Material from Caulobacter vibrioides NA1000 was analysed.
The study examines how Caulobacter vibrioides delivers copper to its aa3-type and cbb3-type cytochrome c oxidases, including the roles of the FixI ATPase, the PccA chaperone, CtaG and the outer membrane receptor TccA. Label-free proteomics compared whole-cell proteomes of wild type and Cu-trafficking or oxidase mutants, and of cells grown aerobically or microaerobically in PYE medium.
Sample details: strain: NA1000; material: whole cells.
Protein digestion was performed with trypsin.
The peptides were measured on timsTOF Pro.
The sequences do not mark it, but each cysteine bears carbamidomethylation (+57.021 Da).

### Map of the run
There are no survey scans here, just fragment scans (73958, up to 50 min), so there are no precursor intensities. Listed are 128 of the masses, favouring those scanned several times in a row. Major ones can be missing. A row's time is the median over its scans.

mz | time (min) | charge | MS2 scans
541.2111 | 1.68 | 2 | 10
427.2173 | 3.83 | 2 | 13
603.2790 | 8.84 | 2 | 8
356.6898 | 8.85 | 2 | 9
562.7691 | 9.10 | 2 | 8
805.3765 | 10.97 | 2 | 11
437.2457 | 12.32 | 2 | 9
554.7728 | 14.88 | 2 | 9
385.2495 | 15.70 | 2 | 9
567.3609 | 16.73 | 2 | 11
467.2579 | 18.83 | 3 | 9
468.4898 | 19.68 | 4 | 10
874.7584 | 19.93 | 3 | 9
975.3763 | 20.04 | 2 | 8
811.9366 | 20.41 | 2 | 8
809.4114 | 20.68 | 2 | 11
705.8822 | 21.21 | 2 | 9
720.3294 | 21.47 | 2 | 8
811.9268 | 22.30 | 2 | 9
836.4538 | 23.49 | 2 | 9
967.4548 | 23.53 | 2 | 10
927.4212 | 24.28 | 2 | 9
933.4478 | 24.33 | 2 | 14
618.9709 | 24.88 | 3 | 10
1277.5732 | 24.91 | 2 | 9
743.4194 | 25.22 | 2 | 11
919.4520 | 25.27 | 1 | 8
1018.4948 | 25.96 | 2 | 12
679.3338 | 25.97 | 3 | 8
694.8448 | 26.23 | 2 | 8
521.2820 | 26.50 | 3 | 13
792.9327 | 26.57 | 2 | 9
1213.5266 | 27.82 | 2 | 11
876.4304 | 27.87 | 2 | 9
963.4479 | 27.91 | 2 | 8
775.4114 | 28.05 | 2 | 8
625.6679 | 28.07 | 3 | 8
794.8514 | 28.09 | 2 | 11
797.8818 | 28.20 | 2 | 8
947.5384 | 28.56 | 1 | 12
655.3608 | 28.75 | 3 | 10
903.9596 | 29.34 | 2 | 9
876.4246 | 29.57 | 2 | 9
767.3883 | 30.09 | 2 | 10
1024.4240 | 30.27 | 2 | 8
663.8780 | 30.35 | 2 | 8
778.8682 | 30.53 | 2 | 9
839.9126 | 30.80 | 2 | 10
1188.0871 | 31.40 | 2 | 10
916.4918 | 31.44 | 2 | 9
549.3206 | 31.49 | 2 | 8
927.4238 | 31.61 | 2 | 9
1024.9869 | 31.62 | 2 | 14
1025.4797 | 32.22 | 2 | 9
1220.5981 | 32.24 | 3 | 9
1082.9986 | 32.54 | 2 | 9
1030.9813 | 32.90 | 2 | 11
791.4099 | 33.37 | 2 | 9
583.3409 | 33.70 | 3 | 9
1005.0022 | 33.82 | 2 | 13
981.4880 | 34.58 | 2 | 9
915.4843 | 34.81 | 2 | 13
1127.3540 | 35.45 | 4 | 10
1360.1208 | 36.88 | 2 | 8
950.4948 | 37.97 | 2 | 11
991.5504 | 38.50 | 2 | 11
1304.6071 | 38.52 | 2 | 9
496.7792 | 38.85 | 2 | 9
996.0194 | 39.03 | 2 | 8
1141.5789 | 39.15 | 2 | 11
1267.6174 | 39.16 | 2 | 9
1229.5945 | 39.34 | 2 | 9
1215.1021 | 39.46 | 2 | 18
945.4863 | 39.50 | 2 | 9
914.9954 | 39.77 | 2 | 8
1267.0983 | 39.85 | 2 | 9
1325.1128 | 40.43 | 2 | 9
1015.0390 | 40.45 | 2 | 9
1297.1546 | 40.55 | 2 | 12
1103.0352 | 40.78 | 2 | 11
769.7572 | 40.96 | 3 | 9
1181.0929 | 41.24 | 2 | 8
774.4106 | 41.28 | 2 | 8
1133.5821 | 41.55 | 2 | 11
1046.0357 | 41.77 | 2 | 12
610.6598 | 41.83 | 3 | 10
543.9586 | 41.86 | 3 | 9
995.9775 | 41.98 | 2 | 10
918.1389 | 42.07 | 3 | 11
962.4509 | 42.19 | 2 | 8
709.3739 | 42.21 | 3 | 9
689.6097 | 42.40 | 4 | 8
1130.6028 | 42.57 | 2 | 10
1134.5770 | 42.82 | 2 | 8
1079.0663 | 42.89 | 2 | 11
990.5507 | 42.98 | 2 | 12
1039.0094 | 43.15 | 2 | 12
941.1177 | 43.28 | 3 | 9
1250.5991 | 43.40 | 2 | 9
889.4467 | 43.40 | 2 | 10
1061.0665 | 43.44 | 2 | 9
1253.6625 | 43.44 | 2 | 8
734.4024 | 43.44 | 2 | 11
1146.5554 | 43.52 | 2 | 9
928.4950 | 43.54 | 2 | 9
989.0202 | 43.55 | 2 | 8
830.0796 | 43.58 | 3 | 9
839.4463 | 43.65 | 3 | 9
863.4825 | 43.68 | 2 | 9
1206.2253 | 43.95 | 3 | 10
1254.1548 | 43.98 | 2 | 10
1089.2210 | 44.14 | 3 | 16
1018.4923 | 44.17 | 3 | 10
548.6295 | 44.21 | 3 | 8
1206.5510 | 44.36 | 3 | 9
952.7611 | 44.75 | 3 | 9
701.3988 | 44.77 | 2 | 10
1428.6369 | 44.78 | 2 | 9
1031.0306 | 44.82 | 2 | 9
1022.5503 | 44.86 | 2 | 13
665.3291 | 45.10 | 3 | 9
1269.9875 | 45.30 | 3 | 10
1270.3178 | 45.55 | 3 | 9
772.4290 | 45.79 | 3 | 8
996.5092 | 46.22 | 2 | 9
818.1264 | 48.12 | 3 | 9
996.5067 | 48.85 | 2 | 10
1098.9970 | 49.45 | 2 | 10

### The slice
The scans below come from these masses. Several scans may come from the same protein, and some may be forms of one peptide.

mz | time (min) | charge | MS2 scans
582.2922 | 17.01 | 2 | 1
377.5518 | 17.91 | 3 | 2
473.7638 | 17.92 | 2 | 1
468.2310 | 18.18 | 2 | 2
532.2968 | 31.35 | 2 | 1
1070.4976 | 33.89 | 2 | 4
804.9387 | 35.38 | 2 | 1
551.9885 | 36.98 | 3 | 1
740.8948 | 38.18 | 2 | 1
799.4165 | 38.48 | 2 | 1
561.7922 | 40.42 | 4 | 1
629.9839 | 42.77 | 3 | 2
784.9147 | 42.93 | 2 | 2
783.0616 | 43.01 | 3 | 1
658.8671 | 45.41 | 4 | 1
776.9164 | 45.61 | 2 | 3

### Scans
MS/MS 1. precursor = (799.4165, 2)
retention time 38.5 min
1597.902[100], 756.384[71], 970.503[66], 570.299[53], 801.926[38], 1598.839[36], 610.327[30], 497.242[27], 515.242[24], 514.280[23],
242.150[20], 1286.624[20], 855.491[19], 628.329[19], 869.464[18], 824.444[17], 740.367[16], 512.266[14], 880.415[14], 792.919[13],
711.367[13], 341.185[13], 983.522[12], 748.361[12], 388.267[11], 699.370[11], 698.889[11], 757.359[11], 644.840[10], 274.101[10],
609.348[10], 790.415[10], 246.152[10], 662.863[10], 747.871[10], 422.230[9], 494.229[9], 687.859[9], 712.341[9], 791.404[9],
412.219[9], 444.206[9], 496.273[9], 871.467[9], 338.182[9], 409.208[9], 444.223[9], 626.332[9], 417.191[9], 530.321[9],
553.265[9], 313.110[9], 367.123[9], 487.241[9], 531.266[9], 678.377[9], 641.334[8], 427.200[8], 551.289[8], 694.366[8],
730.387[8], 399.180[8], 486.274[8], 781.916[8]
Sequence: LAGADSITIWGTGT[-18.0106]PR
Estimated confidence: very weak
Runners-up: LAGADSITIWGT[-18.0106]GTPR (very weak)
Positional isomers that this scan does not fully resolve.
From: GDP-L-fucose synthase (fcl, A0A0H3C5H3), if the peptide is right
Fragment matches, taking the likeliest candidate: 242.150 b3, 274.101 int. ADS, 338.182 y3-NH3, 497.242 b6-H2O, 515.242 b6, 553.265 y6-NH3, 570.299 y6, 610.327 b7-H2O, 628.329 b7, 711.367 b8-H2O, 756.384 y7, 790.415 p-H2O(2+), 824.444 b9-H2O, 869.464 y8, 970.503 y9

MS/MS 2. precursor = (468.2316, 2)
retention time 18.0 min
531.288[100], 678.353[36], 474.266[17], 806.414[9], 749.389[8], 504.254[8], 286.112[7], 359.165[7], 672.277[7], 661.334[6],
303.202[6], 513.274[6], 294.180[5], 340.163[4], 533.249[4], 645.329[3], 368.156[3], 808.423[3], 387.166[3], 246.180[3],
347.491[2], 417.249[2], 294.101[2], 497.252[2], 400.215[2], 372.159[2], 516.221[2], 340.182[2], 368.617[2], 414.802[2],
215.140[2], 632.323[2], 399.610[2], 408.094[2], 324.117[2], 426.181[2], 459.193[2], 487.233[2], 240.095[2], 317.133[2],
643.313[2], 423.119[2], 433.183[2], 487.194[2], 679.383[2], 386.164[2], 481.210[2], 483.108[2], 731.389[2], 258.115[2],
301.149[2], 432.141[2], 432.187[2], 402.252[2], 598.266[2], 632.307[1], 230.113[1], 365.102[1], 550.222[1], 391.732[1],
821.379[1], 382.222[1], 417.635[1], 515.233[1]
Sequence: EGAFGGNGVK
Estimated confidence: very strong
From: 3-hydroxybutyryl-CoA dehydratase (CCNA_02658, A0A0H3CCN9)
Fragment matches: 230.113 a3, 240.095 b3-H2O, 246.180 y2, 286.112 int. GGNG, 303.202 y3, 387.166 b4-H2O, 400.215 y4-NH3, 417.249 y4, 474.266 y5, 531.288 y6, 661.334 y7-NH3, 672.277 b8-H2O, 678.353 y7, 749.389 y8, 806.414 y9

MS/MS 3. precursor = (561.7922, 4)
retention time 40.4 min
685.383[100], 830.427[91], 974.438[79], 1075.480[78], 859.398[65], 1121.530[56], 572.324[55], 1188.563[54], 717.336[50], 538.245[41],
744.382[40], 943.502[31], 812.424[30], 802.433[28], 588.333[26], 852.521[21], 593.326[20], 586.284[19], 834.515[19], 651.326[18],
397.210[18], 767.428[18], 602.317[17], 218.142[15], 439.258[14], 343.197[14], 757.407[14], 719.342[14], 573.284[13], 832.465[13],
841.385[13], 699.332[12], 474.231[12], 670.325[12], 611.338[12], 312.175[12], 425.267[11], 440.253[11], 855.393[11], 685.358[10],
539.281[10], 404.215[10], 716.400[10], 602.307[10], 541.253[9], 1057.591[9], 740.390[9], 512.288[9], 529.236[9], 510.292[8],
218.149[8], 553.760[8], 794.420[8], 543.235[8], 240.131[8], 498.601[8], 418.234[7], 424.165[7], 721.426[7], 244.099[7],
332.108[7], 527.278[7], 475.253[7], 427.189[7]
Sequence: LDKDTSGLILITDDGDFLHR
Estimated confidence: very strong
From: Pseudouridine synthase (CCNA_01915, A0A0H3C9F0)
Fragment matches: 312.175 y2, 332.108 int. TDD, 425.267 y3, 529.236 y9-H2O(2+), 538.245 y9(2+), 572.324 y4, 573.284 b5, 586.284 y10-NH3(2+), 651.326 y11(2+), 670.325 y5-NH3, 699.332 b7-H2O, 717.336 b7, 744.382 y6, 802.433 a8, 812.424 b8-H2O, 830.427 b8, 841.385 y7-H2O, 859.398 y7, 943.502 b9, 974.438 y8, 1075.480 y9, 1188.563 y10
Further peaks fit a co-eluting peptide: LKPIIDATFPLADAAK, 3+, precursor 561.99. Ions: 218.149 y2, 404.215 y4, 475.253 y5, 588.333 y6, 685.383 y7, 852.521 b8

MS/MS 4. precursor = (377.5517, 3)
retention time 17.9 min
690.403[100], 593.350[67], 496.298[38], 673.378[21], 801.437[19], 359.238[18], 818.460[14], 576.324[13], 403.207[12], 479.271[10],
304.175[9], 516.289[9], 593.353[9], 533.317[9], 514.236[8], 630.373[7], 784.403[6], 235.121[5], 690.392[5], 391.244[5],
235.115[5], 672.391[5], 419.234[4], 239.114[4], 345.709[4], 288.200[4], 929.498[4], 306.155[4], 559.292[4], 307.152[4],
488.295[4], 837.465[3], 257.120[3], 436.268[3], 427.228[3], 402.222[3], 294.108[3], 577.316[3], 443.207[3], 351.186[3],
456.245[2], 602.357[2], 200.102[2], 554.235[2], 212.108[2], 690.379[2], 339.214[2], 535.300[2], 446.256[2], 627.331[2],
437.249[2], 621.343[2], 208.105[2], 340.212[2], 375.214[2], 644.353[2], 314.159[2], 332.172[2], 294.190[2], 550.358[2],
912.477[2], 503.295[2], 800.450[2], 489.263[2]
Sequence: IAQQPPHALR
Estimated confidence: very strong
From: 3-hydroxybutyryl-CoA dehydratase (CCNA_02658, A0A0H3CCN9)
Fragment matches: 200.102 int. AQ, 288.200 y2, 306.155 int. PHA, 332.172 int. PPH, 345.709 y6(2+), 359.238 y3, 403.207 int. PPHA, 479.271 y4-NH3, 496.298 y4, 516.289 int. PPHAL, 576.324 y5-NH3, 593.350 y5, 673.378 y6-NH3, 690.403 y6, 801.437 y7-NH3, 818.460 y7, 929.498 y8-NH3

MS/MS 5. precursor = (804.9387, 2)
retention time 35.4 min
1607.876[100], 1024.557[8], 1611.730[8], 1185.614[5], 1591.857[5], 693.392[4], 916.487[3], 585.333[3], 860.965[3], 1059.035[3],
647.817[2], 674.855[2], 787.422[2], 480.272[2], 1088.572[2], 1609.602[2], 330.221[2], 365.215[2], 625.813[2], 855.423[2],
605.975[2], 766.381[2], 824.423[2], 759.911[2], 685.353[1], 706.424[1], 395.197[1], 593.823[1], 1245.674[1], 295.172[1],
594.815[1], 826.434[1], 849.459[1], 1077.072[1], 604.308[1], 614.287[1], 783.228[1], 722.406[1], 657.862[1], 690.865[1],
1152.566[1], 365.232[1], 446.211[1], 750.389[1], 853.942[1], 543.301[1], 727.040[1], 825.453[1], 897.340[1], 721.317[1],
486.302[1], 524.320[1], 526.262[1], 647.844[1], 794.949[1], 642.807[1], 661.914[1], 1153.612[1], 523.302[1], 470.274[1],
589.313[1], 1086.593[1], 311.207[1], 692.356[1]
Sequence: KVTQGASLMAVSAFAK
Estimated confidence: strong
From: Putative transcription activator protein HfaB (hfaB, P27343)
Fragment matches: 311.207 b3-H2O, 365.215 y3, 585.333 b6, 693.392 y7, 824.423 y8, 916.487 b9, 1024.557 y10, 1086.593 b11

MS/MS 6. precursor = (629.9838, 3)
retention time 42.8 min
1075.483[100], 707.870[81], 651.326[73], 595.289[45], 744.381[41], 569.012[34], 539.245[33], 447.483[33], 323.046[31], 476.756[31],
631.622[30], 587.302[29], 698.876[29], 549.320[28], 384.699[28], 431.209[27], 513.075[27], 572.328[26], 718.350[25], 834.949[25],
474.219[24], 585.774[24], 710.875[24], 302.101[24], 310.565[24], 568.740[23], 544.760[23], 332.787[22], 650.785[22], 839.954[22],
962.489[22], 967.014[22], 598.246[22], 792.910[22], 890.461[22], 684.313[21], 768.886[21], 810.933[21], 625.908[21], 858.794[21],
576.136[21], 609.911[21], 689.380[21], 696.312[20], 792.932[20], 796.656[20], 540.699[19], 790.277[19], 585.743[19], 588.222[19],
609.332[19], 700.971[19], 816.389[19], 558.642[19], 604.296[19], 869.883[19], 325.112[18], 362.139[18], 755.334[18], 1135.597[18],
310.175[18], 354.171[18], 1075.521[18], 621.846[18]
Against scan 3, this peptide measures about 356.21 Da lighter. Recurring here: scan 3's y4, y6, y9 and y11(2+). Moved by the same mass: that scan's b8 to 474.219 (b5 here), b9 to 587.302 (b6 here).
Sequence: DTSGLILITDDGDFLHR
Estimated confidence: strong
From: Pseudouridine synthase (CCNA_01915, A0A0H3C9F0)
Fragment matches: 474.219 b5, 572.328 y4, 585.774 y10-H2O(2+), 587.302 b6, 651.326 y11(2+), 707.870 y12(2+), 744.381 y6, 792.932 y14(2+), 1075.483 y9

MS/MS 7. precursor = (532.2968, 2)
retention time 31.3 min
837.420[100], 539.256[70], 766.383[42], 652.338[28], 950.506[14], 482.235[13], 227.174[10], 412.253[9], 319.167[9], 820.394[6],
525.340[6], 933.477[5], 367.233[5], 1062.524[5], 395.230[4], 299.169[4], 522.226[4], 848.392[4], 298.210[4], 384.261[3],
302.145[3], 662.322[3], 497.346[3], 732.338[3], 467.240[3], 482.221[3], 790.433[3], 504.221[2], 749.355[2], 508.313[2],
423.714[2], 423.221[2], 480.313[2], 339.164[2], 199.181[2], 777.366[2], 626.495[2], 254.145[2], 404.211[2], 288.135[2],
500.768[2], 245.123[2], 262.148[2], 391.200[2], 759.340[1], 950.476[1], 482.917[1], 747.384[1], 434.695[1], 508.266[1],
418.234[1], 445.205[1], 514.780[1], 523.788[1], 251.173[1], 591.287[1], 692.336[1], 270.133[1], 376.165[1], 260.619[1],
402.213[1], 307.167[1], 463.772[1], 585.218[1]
Sequence: LLANLGYGSR
Estimated confidence: very strong
From: Pseudouridine synthase (CCNA_01915, A0A0H3C9F0)
Fragment matches: 199.181 a2, 227.174 b2, 245.123 y2-NH3, 262.148 y2, 270.133 y5(2+), 298.210 b3, 299.169 int. LAN, 302.145 y3-NH3, 319.167 y3, 384.261 a4, 395.230 b4-NH3, 412.253 b4, 467.240 y9-NH3(2+), 482.235 y4, 497.346 a5, 508.313 b5-NH3, 522.226 y5-NH3, 523.788 p-NH3(2+), 525.340 b5, 539.256 y5, 652.338 y6, 749.355 y7-NH3, 766.383 y7, 820.394 y8-NH3, 837.420 y8, 933.477 y9-NH3, 950.506 y9

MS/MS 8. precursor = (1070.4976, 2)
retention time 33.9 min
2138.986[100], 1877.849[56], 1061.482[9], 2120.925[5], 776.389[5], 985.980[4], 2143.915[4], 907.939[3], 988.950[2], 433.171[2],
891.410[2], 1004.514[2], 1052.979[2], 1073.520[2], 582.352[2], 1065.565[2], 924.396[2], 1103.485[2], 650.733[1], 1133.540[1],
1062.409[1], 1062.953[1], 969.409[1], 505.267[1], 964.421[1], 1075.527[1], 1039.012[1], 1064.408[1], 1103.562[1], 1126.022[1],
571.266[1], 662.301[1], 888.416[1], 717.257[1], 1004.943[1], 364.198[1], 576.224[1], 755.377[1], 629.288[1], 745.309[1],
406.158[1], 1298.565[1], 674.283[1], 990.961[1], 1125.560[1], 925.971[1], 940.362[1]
Sequence: YVPGGTDM[+15.9949]VAELDSTAENVR
Estimated confidence: strong
From: D-cysteine desulfhydrase (CCNA_02112, A0A0H3CB47)
Fragment matches: 433.171 int. DM[+15.9949]VA, 776.389 y7, 891.410 y8, 988.950 y19(2+), 1004.514 y9, 1061.482 p-H2O(2+), 1133.540 y10, 1877.849 y18

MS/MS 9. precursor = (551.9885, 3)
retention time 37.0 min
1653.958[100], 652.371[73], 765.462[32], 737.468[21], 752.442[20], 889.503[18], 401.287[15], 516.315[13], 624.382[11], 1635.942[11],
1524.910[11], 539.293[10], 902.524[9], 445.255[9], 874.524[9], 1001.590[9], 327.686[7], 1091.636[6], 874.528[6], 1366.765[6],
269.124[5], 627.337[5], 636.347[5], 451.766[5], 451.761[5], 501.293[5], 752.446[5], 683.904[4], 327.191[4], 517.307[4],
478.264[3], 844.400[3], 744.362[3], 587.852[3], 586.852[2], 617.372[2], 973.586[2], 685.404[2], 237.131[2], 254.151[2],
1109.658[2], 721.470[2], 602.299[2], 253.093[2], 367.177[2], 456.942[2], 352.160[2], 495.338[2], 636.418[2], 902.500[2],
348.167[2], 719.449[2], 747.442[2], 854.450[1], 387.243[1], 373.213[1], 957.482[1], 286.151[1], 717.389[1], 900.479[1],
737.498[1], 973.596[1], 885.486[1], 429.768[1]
Sequence: ERPVGILHVHDLLR
Estimated confidence: very strong
From: Arabinose-5-phosphate isomerase (CCNA_02346, A0A0H3CA79)
Fragment matches: 253.093 int. HD, 254.151 int. PVG, 269.124 b2-NH3, 286.151 b2, 327.191 y5(2+), 352.160 int. VHD, 401.287 y3, 445.255 y7(2+), 451.766 b8(2+), 456.942 y12(3+), 501.293 b9(2+), 516.315 y4, 539.293 b5, 586.852 y10(2+), 624.382 a6, 627.337 b11(2+), 636.347 y5-NH3, 652.371 b6, 737.468 a7, 747.442 b7-H2O, 752.442 y6, 765.462 b7, 874.528 a8, 885.486 b8-NH3, 889.503 y7, 902.524 b8, 973.596 a9, 1001.590 b9, 1366.765 b12, 1524.910 y13, 1653.958 p

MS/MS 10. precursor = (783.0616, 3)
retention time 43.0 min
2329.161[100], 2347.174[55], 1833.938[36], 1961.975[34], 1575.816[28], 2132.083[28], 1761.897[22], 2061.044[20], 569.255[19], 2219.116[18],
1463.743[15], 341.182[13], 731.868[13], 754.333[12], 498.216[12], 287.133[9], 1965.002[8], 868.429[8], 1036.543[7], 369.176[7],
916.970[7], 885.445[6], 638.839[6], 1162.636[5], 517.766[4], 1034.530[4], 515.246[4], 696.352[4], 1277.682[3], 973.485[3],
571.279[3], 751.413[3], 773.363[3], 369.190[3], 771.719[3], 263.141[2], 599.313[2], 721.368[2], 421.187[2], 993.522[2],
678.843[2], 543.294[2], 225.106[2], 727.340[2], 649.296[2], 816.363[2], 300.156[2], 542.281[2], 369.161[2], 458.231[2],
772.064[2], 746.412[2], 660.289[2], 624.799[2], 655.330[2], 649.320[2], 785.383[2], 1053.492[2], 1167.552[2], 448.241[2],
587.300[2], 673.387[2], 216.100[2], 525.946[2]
Sequence: QSAVEAWIADNKPDAIFMAAAK
Estimated confidence: very strong
From: GDP-L-fucose synthase (fcl, A0A0H3C5H3)
Fragment matches: 216.100 b2, 287.133 b3, 300.156 int. AVE, 341.182 int. KPD, 369.176 b4-NH3, 421.187 int. FMAA, 498.216 b5-NH3, 515.246 b5, 517.766 y10(2+), 569.255 b6-NH3, 638.839 y12(2+), 696.352 y13(2+), 731.868 y14(2+), 751.413 y7, 885.445 b8, 916.970 y17(2+), 1034.530 y10, 1053.492 b10-H2O, 1162.636 y11, 1575.816 y15, 1761.897 y16, 1961.975 y18, 2061.044 y19, 2132.083 y20, 2219.116 y21, 2347.174 p

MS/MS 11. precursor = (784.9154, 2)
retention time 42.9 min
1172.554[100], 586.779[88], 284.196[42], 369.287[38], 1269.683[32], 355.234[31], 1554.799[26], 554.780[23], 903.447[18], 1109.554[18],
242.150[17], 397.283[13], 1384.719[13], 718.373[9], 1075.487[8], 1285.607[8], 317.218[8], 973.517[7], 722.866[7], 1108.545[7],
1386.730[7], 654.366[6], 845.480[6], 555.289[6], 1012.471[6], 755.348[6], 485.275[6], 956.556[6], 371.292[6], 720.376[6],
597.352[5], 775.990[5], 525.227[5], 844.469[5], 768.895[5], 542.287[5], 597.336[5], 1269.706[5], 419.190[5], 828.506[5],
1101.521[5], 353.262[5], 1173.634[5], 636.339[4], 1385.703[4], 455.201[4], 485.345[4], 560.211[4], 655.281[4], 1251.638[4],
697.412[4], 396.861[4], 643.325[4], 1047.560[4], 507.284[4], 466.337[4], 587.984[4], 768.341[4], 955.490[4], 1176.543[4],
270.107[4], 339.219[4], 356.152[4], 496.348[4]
Sequence: LGLIPGDGGAWLM[+15.9949]PR
Estimated confidence: strong
From: 3-hydroxybutyryl-CoA dehydratase (CCNA_02658, A0A0H3CCN9)
Fragment matches: 270.107 int. PGD, 284.196 b3, 369.287 a4, 397.283 b4, 554.780 y11-CH4SO(2+), 586.779 y11(2+), 643.325 y12(2+), 718.373 y5, 903.447 y8, 1075.487 y10, 1172.554 y11

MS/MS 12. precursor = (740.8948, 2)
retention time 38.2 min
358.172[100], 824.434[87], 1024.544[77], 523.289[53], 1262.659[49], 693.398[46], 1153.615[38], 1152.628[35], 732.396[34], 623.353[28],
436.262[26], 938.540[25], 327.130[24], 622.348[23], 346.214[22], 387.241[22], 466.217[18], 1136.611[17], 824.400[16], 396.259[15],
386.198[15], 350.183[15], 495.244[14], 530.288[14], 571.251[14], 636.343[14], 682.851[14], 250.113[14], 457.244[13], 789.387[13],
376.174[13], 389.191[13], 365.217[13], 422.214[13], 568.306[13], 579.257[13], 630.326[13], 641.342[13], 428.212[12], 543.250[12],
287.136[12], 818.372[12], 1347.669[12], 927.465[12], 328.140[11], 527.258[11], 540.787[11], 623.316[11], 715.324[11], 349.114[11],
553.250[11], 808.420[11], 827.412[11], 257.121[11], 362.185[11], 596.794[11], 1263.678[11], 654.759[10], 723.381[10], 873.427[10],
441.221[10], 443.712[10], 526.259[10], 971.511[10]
Relative to scan 5, the neutral mass is about 128.09 Da lighter. The peaks in common include scan 5's y3, y7, y8 and y10. Moved by the same mass: scan 5's b6 to 457.244 (b5 here).
Sequence: VTQGASLMAVSAFAK
Estimated confidence: very strong
From: Putative transcription activator protein HfaB (hfaB, P27343)
Fragment matches: 287.136 int. TQG, 358.172 int. TQGA, 365.217 y3, 386.198 b4, 436.262 y4, 457.244 b5, 523.289 y5, 526.259 b6-H2O, 622.348 y6, 682.851 y14-NH3(2+), 693.398 y7, 732.396 p-NH3(2+), 824.434 y8, 1024.544 y10, 1152.628 y12, 1262.659 y13-H2O

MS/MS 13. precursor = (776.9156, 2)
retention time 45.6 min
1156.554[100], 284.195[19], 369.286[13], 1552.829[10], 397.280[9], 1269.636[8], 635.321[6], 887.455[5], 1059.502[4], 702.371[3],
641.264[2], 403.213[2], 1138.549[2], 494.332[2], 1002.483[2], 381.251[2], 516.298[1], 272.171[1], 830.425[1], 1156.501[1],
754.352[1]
Compared with scan 11, the neutral mass is about 16.00 Da lighter. The peaks in common include scan 11's b3 and b4. Shifted by that mass, divided by the ion's charge: scan 11's y5 to 702.371, y8 to 887.455, y10 to 1059.502, y11 to 1156.554, y12(2+) to 635.321.
Sequence: LGLIPGDGGAWLMPR
Estimated confidence: very strong
From: 3-hydroxybutyryl-CoA dehydratase (CCNA_02658, A0A0H3CCN9)
Fragment matches: 272.171 y2, 284.195 b3, 369.286 a4, 381.251 int. GLIP, 397.280 b4, 403.213 y3, 494.332 b5, 516.298 y4, 635.321 y12(2+), 702.371 y5, 830.425 y7, 887.455 y8, 1002.483 y9, 1059.502 y10, 1138.549 y11-H2O, 1156.554 y11, 1269.636 y12, 1552.829 p

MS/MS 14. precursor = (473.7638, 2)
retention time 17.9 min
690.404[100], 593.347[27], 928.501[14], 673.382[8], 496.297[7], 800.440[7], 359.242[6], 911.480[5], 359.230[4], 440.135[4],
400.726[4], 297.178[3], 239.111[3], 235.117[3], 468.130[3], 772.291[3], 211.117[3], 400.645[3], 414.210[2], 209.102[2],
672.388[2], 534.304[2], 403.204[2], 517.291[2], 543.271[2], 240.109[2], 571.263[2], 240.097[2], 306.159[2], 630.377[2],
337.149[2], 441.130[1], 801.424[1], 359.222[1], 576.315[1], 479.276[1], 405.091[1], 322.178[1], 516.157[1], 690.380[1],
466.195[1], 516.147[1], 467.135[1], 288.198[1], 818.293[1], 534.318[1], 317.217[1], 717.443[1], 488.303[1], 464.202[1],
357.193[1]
Against scan 4, the neutral mass is about 184.12 Da lighter. The peaks in common include that scan's y2, y3, y4, y5 and y6.
Sequence: QQPPHALR
Estimated confidence: very strong
From: 3-hydroxybutyryl-CoA dehydratase (CCNA_02658, A0A0H3CCN9)
Fragment matches: 209.102 int. HA, 235.117 int. PH, 239.111 b2-H2O, 240.097 b2-NH3, 288.198 y2, 297.178 y5(2+), 337.149 b3-NH3, 359.242 y3, 403.204 int. PPHA, 479.276 y4-NH3, 496.297 y4, 571.263 b5-NH3, 576.315 y5-NH3, 593.347 y5, 673.382 y6-NH3, 690.404 y6, 801.424 y7-NH3

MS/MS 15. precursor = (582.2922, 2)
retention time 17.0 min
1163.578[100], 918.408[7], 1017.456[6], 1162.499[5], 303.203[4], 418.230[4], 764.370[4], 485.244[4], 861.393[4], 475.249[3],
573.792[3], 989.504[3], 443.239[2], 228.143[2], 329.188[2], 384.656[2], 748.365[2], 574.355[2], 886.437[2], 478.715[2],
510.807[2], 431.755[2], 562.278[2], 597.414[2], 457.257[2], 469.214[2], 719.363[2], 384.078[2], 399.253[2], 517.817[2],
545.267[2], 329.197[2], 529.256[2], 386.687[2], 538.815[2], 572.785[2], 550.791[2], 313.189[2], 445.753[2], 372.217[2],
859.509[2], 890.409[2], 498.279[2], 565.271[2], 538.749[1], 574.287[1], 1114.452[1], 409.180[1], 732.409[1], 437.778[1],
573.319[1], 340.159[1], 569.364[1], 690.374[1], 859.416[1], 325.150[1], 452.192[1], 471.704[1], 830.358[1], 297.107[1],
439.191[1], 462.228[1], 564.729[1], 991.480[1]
Sequence: AREGAFGGN[+0.9840]GVK
Estimated confidence: very strong
From: 3-hydroxybutyryl-CoA dehydratase (CCNA_02658, A0A0H3CCN9)
Fragment matches: 228.143 b2, 303.203 y3, 329.197 a3, 340.159 b3-NH3, 418.230 y4, 475.249 y5, 485.244 b5, 573.792 p-NH3(2+), 861.393 b9, 890.409 a10, 918.408 b10, 1017.456 b11, 1163.578 p

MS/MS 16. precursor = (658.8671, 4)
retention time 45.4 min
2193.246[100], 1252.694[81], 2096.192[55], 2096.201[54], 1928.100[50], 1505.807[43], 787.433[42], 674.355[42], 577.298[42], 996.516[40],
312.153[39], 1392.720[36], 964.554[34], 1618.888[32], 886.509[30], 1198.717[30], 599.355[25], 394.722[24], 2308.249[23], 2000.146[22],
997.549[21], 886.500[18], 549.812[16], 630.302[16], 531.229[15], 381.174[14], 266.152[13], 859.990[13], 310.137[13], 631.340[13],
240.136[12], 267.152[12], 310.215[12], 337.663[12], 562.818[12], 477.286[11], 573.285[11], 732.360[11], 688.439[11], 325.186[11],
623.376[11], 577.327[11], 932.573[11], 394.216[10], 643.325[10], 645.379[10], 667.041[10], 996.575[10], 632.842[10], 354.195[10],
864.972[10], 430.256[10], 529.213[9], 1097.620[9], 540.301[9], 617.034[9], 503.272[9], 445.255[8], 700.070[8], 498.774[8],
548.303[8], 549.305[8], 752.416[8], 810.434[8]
Sequence: GAPVDPPAPLVLIMHKPLGVVCSHK
Estimated confidence: very strong
From: Pseudouridine synthase (CCNA_01915, A0A0H3C9F0)
Fragment matches: 310.137 int. DPP, 312.153 int. PVD, 325.186 b4, 381.174 int. DPPA, 498.774 y9(2+), 531.229 y4, 540.301 y14(3+), 562.818 y10(2+), 577.298 int. PVDPPA, 630.302 y5, 631.340 y11(2+), 667.041 y18(3+), 964.554 y17(2+), 996.516 y9, 1252.694 y23(2+), 1392.720 y12, 1505.807 y13, 1618.888 y14, 1928.100 y17, 2096.192 y19, 2193.246 y20, 2308.249 y21

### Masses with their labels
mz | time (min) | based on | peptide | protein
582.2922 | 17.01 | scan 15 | AREGAFGGN[+0.9840]GVK | 3-hydroxybutyryl-CoA dehydratase (A0A0H3CCN9)
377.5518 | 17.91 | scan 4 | IAQQPPHALR | 3-hydroxybutyryl-CoA dehydratase (A0A0H3CCN9)
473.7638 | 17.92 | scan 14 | QQPPHALR | 3-hydroxybutyryl-CoA dehydratase (A0A0H3CCN9)
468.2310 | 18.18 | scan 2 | EGAFGGNGVK | 3-hydroxybutyryl-CoA dehydratase (A0A0H3CCN9)
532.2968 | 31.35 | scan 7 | LLANLGYGSR | Pseudouridine synthase (A0A0H3C9F0)
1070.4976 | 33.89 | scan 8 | YVPGGTDM[+15.9949]VAELDSTAENVR | D-cysteine desulfhydrase (A0A0H3CB47)
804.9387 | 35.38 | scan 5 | KVTQGASLMAVSAFAK | hfaB
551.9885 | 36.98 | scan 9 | ERPVGILHVHDLLR | Arabinose-5-phosphate isomerase (A0A0H3CA79)
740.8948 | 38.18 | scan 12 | VTQGASLMAVSAFAK | hfaB
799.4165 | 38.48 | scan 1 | LAGADSITIWGTGT[-18.0106]PR (only a guess) | fcl, if the peptide is right
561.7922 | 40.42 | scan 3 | LDKDTSGLILITDDGDFLHR | Pseudouridine synthase (A0A0H3C9F0)
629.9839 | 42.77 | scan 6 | DTSGLILITDDGDFLHR | Pseudouridine synthase (A0A0H3C9F0)
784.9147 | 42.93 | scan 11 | LGLIPGDGGAWLM[+15.9949]PR | 3-hydroxybutyryl-CoA dehydratase (A0A0H3CCN9)
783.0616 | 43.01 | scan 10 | QSAVEAWIADNKPDAIFMAAAK | fcl
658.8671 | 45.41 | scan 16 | GAPVDPPAPLVLIMHKPLGVVCSHK | Pseudouridine synthase (A0A0H3C9F0)
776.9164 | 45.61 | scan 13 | LGLIPGDGGAWLMPR | 3-hydroxybutyryl-CoA dehydratase (A0A0H3CCN9)

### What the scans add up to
- Scans 2, 4, 11, 13, 14 and 15: 5 peptides of 3-hydroxybutyryl-CoA dehydratase (CCNA_02658, A0A0H3CCN9). These scans cover residues 71-82, 142-156 and 204-213 of its 265 residues.
- Scans 3, 6, 7 and 16: 4 peptides of Pseudouridine synthase (CCNA_01915, A0A0H3C9F0). These scans cover residues 12-21, 61-85 and 112-131 of its 246 residues.
- Scans 5 and 12: 2 peptides of Putative transcription activator protein HfaB (hfaB, P27343). These scans cover residues 90-105 of its 337 residues.